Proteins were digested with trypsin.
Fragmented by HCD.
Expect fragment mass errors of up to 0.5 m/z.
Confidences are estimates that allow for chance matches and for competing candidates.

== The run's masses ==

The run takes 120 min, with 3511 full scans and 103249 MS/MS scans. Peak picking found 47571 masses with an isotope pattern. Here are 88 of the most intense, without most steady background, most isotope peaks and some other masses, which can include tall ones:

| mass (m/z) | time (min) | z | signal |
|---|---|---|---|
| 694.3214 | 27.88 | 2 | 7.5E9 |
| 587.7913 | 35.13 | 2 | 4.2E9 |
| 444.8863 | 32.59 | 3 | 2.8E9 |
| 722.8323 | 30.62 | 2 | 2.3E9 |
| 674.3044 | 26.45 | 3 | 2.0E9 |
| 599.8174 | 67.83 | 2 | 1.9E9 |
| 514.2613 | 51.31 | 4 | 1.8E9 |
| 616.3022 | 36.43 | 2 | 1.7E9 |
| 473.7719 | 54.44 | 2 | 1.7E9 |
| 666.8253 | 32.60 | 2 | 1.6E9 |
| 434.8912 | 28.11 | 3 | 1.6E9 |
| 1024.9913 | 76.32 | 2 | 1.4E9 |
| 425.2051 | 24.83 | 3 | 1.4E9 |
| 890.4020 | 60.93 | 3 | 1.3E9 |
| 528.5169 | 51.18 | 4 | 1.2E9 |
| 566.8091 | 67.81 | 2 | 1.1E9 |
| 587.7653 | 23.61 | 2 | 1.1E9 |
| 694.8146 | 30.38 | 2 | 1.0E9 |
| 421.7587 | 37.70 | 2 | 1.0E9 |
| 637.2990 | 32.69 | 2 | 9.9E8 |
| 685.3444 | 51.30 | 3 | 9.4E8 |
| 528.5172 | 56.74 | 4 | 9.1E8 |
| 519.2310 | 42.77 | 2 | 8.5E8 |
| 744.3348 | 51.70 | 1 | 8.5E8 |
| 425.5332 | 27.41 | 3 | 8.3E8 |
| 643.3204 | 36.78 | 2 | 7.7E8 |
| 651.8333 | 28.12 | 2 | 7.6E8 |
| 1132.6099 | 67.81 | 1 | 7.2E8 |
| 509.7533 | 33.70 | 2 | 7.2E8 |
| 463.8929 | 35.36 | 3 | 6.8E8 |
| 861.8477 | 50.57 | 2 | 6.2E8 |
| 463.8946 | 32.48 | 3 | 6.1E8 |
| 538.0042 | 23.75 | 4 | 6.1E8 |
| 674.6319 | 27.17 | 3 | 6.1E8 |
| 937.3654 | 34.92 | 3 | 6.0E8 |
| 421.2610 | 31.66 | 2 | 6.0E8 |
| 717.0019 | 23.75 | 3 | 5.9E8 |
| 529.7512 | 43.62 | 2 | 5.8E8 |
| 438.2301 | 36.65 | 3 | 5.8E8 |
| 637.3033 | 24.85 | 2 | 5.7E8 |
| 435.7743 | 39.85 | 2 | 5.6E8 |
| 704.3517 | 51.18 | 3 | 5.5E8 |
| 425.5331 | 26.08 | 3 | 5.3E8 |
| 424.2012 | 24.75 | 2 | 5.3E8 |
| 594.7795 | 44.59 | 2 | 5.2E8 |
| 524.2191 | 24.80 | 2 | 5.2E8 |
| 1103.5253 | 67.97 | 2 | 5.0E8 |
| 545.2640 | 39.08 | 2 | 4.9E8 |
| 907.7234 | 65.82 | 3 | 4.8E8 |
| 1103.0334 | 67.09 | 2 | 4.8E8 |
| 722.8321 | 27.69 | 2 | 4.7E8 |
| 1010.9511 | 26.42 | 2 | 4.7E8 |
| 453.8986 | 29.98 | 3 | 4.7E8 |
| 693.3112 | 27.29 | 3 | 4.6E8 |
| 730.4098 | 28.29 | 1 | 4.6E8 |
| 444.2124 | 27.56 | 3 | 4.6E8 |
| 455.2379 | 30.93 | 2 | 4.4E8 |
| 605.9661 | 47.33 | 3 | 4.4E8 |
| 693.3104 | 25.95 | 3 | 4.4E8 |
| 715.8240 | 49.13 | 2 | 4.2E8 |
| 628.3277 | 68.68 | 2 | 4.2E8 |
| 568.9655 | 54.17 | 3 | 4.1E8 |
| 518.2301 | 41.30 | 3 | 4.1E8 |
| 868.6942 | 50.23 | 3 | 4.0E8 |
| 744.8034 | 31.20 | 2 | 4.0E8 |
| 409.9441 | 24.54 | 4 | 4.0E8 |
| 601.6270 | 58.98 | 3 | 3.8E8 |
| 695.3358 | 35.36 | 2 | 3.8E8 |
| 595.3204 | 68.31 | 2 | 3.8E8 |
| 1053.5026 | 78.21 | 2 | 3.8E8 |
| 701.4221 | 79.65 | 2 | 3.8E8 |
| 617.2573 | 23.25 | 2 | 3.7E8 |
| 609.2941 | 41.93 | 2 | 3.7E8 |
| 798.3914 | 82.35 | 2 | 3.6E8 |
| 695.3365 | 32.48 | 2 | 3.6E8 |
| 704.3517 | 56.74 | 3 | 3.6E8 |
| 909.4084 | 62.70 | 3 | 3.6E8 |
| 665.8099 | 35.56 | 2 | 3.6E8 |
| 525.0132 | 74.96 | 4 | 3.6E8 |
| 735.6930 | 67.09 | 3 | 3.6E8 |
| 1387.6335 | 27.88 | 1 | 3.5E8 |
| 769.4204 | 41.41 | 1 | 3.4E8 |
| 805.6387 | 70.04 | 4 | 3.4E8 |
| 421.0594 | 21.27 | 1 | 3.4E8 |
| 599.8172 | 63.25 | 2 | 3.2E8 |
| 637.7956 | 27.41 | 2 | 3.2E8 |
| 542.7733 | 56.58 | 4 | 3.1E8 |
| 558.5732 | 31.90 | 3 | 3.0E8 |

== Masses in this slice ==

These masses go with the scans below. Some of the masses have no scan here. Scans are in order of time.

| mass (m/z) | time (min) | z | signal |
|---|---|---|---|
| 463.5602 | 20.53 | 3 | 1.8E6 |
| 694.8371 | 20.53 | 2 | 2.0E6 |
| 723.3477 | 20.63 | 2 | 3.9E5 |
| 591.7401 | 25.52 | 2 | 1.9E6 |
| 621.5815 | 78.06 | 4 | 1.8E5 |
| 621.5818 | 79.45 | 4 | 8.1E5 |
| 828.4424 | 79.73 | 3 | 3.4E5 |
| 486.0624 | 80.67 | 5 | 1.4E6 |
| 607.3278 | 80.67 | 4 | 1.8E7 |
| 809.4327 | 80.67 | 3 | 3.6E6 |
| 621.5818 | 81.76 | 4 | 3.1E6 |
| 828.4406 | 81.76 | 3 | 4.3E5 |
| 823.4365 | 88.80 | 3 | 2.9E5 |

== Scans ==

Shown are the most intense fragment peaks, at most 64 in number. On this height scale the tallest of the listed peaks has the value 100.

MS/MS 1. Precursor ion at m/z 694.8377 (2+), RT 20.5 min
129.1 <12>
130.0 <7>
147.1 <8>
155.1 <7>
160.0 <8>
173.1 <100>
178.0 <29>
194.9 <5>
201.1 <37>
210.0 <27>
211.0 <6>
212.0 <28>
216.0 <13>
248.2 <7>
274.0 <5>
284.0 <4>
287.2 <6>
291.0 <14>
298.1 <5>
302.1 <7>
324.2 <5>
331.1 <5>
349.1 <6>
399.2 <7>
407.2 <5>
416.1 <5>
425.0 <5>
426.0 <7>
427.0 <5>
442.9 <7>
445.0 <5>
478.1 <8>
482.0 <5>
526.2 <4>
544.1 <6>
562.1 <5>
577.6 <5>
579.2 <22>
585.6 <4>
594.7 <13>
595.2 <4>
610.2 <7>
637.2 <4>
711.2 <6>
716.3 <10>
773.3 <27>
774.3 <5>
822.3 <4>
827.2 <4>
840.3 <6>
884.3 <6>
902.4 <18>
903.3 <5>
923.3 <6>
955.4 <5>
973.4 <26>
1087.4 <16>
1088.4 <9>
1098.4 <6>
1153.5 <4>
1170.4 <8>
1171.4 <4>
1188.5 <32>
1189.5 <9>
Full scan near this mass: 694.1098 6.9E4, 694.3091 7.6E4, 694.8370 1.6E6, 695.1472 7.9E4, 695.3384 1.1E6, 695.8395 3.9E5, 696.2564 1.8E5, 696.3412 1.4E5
First choice: TVTNAEGHTETTK
P(correct): 99%
Explained peaks:
- 129.1: y1-H2O
- 147.1: y1
- 173.1: a2
- 201.1: b2
- 248.2: y2
- 284.0: b3-H2O
- 302.1: b3
- 331.1: y3-H2O
- 349.1: y3
- 399.2: b4-NH3
- 416.1: b4
- 579.2: y5
- 594.7: y11^2+
- 716.3: y6
- 773.3: y7
- 774.3: y7 13C
- 884.3: y8-H2O
- 902.4: y8
- 903.3: y8 13C
- 955.4: y9-H2O
- 973.4: y9
- 1087.4: y10
- 1088.4: y10 13C
- 1170.4: y11-H2O
- 1188.5: y11
- 1189.5: y11 13C

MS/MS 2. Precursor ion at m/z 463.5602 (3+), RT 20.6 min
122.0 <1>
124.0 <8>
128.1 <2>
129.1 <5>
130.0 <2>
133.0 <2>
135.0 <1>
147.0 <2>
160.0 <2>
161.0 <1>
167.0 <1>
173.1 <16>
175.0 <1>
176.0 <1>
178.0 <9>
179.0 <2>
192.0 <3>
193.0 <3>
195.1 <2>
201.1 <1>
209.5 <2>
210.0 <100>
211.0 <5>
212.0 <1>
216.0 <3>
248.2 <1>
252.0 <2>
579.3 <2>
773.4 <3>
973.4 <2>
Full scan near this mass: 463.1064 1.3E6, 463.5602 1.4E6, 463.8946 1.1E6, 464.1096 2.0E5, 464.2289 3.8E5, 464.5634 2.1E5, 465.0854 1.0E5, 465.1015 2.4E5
Same neutral mass as scan 1, at another charge and at about the same time. Recurring here: scan 1's b2, y1, y2, y7 and y9.
First choice: TVTNAEGHTETTK
P(correct): 90%
Explained peaks:
- 129.1: y1-H2O
- 147.0: y1
- 173.1: a2
- 201.1: b2
- 248.2: y2
- 773.4: y7
- 973.4: y9

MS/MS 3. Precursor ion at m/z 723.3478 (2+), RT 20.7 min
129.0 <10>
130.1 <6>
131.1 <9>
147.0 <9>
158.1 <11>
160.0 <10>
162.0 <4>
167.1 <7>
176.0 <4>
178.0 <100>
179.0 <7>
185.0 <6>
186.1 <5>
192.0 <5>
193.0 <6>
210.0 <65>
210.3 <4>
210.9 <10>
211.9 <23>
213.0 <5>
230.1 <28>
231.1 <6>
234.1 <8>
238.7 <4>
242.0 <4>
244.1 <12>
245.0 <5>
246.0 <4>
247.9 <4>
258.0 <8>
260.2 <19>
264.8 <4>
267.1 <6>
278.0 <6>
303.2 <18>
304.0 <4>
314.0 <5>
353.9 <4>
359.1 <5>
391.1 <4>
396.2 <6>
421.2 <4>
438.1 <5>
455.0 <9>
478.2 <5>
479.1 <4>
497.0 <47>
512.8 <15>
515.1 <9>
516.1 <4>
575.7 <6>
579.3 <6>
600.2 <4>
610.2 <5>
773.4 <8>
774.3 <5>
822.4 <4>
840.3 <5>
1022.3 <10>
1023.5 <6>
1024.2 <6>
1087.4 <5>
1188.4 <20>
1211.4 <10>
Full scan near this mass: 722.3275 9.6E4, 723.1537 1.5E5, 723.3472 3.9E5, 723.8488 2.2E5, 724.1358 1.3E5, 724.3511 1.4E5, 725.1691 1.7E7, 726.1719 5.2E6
Relative to scan 1, the neutral mass is about 57.02 Da heavier. Recurring here: scan 1's y1, y2, y5, y7, y10 and y11. Moved by the same mass: scan 1's b2 to 258.0, b3 to 359.1.
First choice: (cam)-TVTNAEGHTETTK
P(correct): 70%
Other candidates: another sequence or form [30%]
Explained peaks:
- 129.0: y1-H2O
- 131.1: a1
- 147.0: y1
- 230.1: a2 or y2-H2O
- 247.9: y2
- 258.0: b2
- 359.1: b3
- 455.0: b4-H2O
- 478.2: y4
- 579.3: y5
- 773.4: y7
- 774.3: y7 13C
- 1087.4: y10
- 1188.4: y11

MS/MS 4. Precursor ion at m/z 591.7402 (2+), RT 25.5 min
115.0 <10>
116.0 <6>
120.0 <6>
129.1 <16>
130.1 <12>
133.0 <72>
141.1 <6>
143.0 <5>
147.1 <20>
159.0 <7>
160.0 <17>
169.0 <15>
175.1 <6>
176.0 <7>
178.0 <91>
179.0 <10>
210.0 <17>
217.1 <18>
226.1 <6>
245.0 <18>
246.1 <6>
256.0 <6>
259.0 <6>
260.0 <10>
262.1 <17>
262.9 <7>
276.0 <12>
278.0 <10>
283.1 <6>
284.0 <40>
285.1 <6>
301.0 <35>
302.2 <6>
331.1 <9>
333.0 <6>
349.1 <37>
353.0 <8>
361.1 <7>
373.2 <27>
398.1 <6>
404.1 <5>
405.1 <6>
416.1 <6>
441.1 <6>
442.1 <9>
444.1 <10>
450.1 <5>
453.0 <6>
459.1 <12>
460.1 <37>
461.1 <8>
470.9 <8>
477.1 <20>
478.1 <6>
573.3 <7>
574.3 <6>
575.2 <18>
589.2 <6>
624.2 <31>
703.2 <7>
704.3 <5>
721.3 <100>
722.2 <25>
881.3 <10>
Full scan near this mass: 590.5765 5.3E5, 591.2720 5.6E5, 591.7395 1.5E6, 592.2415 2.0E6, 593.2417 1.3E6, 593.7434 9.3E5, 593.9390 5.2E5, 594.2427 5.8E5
First choice: EGDC(cam)PFQSDK
P(correct): 99%
Explained peaks:
- 120.0: immonium F
- 129.1: y1-H2O
- 147.1: y1
- 159.0: a2
- 169.0: b2-H2O
- 245.0: y2-NH3
- 262.1: y2
- 284.0: b3-H2O
- 331.1: y3-H2O
- 349.1: y3
- 444.1: b4-H2O
- 459.1: y4-H2O
- 460.1: y4-NH3
- 461.1: y4-NH3 13C
- 477.1: y4
- 478.1: y4 13C
- 624.2: y5
- 703.2: y6-H2O
- 721.3: y6
- 722.2: y6 13C
- 881.3: y7

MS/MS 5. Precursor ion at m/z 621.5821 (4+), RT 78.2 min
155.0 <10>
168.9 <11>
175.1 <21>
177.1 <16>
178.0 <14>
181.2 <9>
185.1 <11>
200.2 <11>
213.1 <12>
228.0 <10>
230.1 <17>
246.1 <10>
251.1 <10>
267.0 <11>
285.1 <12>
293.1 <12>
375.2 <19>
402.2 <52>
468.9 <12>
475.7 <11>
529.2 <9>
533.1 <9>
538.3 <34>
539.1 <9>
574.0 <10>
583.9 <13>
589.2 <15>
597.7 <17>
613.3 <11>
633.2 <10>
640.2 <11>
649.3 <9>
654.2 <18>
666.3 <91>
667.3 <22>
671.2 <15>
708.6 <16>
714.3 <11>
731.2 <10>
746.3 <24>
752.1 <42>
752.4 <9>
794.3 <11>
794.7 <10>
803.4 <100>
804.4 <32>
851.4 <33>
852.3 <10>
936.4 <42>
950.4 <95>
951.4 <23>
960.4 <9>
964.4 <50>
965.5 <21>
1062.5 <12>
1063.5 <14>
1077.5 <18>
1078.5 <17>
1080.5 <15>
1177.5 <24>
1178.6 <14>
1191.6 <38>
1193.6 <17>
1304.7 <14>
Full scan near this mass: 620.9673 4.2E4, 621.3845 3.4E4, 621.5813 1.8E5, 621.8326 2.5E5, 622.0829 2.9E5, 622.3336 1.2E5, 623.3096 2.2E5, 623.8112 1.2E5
First choice: TKLEDH(cam)LEGIINIFHQYSIR
P(correct): 35%
Other candidates: TKLE(cam)DHLEGIINIFHQYSIR [25%]; TKLED(cam)HLEGIINIFHQYSIR [10%]; another sequence or form [30%]
Localization is not certain.
Explained peaks, taking the likeliest candidate:
- 175.1: y1
- 213.1: b2-NH3
- 230.1: b2
- 375.2: y3
- 402.2: y6^2+
- 475.7: y7^2+
- 538.3: y4
- 539.1: y4 13C
- 597.7: b10^2+
- 633.2: y15^3+
- 649.3: y5-NH3 or b16^3+
- 666.3: y5
- 667.3: y5 13C
- 731.2: y12^2+
- 752.1: y18^3+
- 803.4: y6
- 804.4: y6 13C
- 950.4: y7
- 951.4: y7 13C
- 964.4: b16-H2O^2+
- 1063.5: y8
- 1080.5: b9
- 1177.5: y9
- 1178.6: y9 13C
- 1191.6: y19^2+
- 1193.6: b10

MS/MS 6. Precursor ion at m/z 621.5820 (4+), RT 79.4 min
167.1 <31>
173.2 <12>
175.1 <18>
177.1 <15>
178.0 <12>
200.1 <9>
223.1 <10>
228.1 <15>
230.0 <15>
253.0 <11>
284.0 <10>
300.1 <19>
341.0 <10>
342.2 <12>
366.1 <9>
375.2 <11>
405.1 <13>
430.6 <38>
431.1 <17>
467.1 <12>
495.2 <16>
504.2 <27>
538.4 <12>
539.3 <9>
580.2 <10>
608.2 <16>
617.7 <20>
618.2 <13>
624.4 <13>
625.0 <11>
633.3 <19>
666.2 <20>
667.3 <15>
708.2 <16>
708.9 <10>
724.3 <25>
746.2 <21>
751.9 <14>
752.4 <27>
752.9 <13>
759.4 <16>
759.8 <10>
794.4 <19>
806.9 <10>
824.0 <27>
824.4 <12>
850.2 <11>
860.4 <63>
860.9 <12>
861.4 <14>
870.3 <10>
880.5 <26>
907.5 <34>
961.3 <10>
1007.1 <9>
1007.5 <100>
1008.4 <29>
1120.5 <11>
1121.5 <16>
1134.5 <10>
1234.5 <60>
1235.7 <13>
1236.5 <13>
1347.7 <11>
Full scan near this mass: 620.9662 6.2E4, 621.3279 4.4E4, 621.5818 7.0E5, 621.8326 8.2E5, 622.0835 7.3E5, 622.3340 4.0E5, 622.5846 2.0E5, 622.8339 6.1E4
First choice: TKLEDHLEGIINIFH(cam)QYSIR
P(correct): 75%
Other candidates: another sequence or form [25%]
Explained peaks:
- 175.1: y1
- 230.0: b2
- 375.2: y3
- 430.6: y6^2+
- 504.2: y7^2+
- 666.2: y5
- 724.3: b6
- 759.4: y12^2+
- 824.0: y13^2+
- 860.4: y6
- 880.5: y14^2+
- 1007.5: y7
- 1008.4: y7 13C
- 1120.5: y8
- 1234.5: y9
- 1235.7: y9 13C
- 1347.7: y10

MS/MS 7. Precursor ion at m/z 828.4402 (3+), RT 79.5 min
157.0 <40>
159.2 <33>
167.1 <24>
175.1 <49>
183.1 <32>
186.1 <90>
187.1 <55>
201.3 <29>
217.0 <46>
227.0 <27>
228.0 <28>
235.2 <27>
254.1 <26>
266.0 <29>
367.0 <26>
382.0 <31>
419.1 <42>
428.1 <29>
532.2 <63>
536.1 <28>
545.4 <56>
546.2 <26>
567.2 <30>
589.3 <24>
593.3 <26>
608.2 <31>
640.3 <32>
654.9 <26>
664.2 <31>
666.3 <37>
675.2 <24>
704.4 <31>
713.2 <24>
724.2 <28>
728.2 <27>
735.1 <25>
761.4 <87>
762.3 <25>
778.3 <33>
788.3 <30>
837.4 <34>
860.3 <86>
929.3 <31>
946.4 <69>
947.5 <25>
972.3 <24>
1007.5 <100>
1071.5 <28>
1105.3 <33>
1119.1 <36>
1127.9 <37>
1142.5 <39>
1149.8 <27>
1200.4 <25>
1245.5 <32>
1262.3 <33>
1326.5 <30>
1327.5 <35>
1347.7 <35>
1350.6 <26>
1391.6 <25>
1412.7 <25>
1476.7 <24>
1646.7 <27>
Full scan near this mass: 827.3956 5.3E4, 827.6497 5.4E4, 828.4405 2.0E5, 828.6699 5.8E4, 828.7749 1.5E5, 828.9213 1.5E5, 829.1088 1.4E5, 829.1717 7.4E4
First choice: TKLEDHLEGIINIFH(cam)QYSIR
P(correct): 40%
Other candidates: another sequence or form [60%]
Explained peaks:
- 157.0: y1-H2O
- 175.1: y1
- 419.1: b7^2+
- 666.3: y5
- 724.2: b6
- 837.4: b7
- 860.3: y6
- 1007.5: y7
- 1071.5: y17^2+
- 1127.9: y18^2+
- 1347.7: y10
- 1476.7: b13

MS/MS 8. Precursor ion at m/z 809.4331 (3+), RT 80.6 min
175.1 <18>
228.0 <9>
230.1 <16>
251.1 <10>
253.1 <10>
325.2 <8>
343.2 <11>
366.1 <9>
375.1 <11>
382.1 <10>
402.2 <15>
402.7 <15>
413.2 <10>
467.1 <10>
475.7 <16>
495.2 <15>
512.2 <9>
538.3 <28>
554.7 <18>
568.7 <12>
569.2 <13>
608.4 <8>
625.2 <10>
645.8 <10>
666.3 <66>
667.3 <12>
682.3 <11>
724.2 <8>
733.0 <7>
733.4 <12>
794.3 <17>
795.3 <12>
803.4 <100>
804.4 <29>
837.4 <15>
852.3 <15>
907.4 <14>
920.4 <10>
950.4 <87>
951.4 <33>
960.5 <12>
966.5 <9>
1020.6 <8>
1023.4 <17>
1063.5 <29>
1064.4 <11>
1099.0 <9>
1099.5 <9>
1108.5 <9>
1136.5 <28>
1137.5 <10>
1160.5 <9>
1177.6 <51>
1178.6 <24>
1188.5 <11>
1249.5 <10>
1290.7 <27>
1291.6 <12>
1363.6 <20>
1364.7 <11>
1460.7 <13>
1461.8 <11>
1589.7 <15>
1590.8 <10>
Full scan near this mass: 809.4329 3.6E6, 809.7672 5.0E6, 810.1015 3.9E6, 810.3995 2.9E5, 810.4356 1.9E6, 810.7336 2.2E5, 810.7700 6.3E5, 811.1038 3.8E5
First choice: TKLEDHLEGIINIFHQYSIR
P(correct): 99%
Explained peaks:
- 175.1: y1
- 230.1: b2
- 343.2: b3
- 375.1: y3
- 402.2: y6^2+
- 475.7: y7^2+
- 512.2: b9^2+
- 538.3: y4
- 568.7: b10^2+
- 625.2: b11^2+
- 645.8: y10^2+
- 666.3: y5
- 667.3: y5 13C
- 682.3: b12^2+
- 724.2: b6
- 733.0: y18^3+
- 803.4: y6
- 804.4: y6 13C
- 837.4: b7
- 852.3: y14^2+
- 920.4: y15^2+
- 950.4: y7
- 951.4: y7 13C
- 966.5: b8
- 1023.4: b9
- 1063.5: y8
- 1064.4: y8 13C
- 1099.5: y18^2+
- 1136.5: b10
- 1137.5: b10 13C
- 1160.5: y9-NH3
- 1177.6: y9
- 1178.6: y9 13C
- 1249.5: b11
- 1290.7: y10
- 1291.6: y10 13C
- 1363.6: b12
- 1364.7: b12 13C
- 1460.7: y12
- 1461.8: y12 13C
- 1589.7: y13
- 1590.8: y13 13C

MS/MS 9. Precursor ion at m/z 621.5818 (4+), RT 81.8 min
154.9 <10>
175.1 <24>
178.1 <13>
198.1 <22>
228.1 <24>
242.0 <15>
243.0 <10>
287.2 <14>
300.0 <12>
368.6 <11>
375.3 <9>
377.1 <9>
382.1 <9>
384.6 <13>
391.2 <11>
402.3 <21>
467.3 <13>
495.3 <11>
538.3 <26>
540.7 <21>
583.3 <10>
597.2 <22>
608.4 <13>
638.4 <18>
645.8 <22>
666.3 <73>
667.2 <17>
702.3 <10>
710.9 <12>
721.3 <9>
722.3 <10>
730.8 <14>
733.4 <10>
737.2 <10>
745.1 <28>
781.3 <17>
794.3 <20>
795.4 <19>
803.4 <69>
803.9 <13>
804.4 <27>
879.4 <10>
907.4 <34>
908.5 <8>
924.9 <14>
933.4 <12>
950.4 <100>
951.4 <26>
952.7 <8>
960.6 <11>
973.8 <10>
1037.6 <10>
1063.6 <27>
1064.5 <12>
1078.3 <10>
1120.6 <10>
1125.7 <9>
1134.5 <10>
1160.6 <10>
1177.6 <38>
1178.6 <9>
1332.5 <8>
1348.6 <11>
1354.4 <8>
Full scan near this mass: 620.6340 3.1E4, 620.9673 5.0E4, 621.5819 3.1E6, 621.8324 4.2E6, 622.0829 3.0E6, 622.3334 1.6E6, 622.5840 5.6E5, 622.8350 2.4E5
First choice: TK(cam)LEDHLEGIINIFHQYSIR
P(correct): 35%
Other candidates: (cam)-TKLEDHLEGIINIFHQYSIR [25%]; another sequence or form [40%]
Localization is not certain.
Explained peaks, taking the likeliest candidate:
- 175.1: y1
- 287.2: b2
- 375.3: y3
- 391.2: b6^2+
- 402.3: y6^2+
- 538.3: y4
- 540.7: b9^2+
- 597.2: b10^2+
- 645.8: y10^2+
- 666.3: y5
- 667.2: y5 13C
- 710.9: b12^2+
- 730.8: y12^2+
- 781.3: b6
- 803.4: y6
- 950.4: y7
- 951.4: y7 13C
- 1063.6: y8
- 1064.5: y8 13C
- 1160.6: y9-NH3
- 1177.6: y9
- 1178.6: y9 13C

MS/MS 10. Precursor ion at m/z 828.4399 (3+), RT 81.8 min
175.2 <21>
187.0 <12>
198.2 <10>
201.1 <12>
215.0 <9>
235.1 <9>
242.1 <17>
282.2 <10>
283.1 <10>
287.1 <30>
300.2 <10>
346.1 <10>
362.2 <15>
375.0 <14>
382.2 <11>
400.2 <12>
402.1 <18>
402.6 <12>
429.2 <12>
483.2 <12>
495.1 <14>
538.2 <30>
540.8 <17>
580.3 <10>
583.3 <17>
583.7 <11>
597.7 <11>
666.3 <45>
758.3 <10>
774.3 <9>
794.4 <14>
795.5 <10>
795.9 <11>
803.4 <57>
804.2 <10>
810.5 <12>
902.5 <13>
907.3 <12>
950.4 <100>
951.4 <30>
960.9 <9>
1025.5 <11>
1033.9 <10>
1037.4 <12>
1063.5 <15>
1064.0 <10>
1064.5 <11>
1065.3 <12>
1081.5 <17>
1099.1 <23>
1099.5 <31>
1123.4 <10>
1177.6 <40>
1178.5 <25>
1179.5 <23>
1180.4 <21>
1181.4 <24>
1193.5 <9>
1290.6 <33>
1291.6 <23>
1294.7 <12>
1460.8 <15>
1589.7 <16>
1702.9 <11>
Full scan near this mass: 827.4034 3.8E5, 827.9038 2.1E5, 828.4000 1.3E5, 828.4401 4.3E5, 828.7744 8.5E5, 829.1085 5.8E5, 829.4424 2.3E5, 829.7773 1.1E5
Relative to scan 8, this peptide measures about 57.02 Da heavier. Recurring here: scan 8's y6, y6^2+, y7, y9, y10, y12, y13 and y18^2+. Moved by the same mass, divided by the ion's charge: that scan's b2 to 287.1, b3 to 400.2, b9^2+ to 540.8, b10 to 1193.5, b10^2+ to 597.7.
First choice: TK(cam)LEDHLEGIINIFHQYSIR
P(correct): 55%
Other candidates: (cam)-TKLEDHLEGIINIFHQYSIR [10%]; another sequence or form [35%]
Localization is not certain.
Explained peaks, taking the likeliest candidate:
- 175.2: y1
- 201.1: b3^2+
- 287.1: b2
- 375.0: y3
- 382.2: b3-H2O
- 400.2: b3
- 402.1: y6^2+
- 538.2: y4
- 540.8: b9^2+
- 597.7: b10^2+
- 666.3: y5
- 758.3: b13-H2O^2+
- 795.9: y13^2+
- 803.4: y6
- 950.4: y7
- 951.4: y7 13C
- 1063.5: y8 or b9-NH3
- 1099.5: y18^2+
- 1177.6: y9
- 1178.5: y9 13C
- 1193.5: b10
- 1290.6: y10
- 1291.6: y10 13C
- 1460.8: y12
- 1589.7: y13
- 1702.9: y14

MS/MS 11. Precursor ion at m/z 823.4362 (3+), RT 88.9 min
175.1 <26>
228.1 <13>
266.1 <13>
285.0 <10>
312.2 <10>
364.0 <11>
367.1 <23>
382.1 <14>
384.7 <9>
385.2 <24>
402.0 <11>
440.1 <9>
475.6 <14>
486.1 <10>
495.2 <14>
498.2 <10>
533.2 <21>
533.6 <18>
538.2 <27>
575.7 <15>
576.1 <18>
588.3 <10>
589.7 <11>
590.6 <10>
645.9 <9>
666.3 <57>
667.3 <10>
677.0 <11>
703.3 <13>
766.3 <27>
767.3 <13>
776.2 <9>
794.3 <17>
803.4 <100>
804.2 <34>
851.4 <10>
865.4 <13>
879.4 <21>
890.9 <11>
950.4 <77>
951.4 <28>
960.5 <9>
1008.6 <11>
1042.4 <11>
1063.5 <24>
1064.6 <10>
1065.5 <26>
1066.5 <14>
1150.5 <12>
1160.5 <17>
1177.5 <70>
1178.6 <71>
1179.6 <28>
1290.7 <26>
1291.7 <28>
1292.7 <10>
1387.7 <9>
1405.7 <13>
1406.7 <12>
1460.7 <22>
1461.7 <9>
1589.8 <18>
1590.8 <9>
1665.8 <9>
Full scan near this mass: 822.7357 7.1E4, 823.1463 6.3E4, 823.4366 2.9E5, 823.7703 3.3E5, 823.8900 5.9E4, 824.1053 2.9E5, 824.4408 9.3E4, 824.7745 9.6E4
Against scan 8, the neutral mass is about 42.01 Da heavier. Recurring here: scan 8's y6, y7, y8, y9, y10, y10^2+, y12 and y13. Shifted by that mass, divided by the ion's charge: that scan's b3 to 385.2, b6 to 766.3, b7 to 879.4, b9 to 1065.5, b9^2+ to 533.2.
First choice: (ac)-TKLEDHLEGIINIFHQYSIR
P(correct): 90%
Other candidates: TK(ac)LEDHLEGIINIFHQYSIR [5%]
Localization is not certain.
Explained peaks, taking the likeliest candidate:
- 175.1: y1
- 367.1: b3-H2O
- 385.2: b3
- 533.2: b9^2+
- 538.2: y4
- 589.7: b10^2+
- 645.9: y10^2+
- 666.3: y5
- 667.3: y5 13C
- 703.3: b12^2+
- 766.3: b6
- 767.3: b6 13C
- 803.4: y6
- 804.2: y6 13C
- 851.4: a7
- 879.4: b7
- 950.4: y7
- 951.4: y7 13C
- 1042.4: y17^2+
- 1063.5: y8
- 1064.6: y8 13C
- 1065.5: b9
- 1066.5: b9 13C
- 1160.5: y9-NH3 or b10-H2O
- 1177.5: y9
- 1178.6: b10
- 1179.6: b10 13C
- 1290.7: y10
- 1291.7: b11
- 1292.7: b11 13C
- 1405.7: b12
- 1406.7: b12 13C
- 1460.7: y12
- 1461.7: y12 13C
- 1589.8: y13
- 1590.8: y13 13C
- 1665.8: b14

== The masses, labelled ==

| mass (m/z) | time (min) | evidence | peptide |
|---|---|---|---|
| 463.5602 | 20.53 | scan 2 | TVTNAEGHTETTK |
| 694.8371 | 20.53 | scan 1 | TVTNAEGHTETTK |
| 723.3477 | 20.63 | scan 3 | (cam)-TVTNAEGHTETTK (uncertain) |
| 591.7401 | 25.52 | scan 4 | EGDC(cam)PFQSDK |
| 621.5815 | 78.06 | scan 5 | TKLEDH(cam)LEGIINIFHQYSIR (only a guess) |
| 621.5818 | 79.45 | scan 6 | TKLEDHLEGIINIFH(cam)QYSIR (uncertain) |
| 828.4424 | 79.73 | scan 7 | TKLEDHLEGIINIFH(cam)QYSIR (only a guess) |
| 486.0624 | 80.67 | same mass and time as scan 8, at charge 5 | TKLEDHLEGIINIFHQYSIR |
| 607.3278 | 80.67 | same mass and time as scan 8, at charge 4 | TKLEDHLEGIINIFHQYSIR |
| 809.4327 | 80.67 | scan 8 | TKLEDHLEGIINIFHQYSIR |
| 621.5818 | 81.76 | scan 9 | TK(cam)LEDHLEGIINIFHQYSIR (only a guess) |
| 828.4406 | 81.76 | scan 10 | TK(cam)LEDHLEGIINIFHQYSIR (uncertain) |
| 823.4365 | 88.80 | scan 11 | (ac)-TKLEDHLEGIINIFHQYSIR (site uncertain) |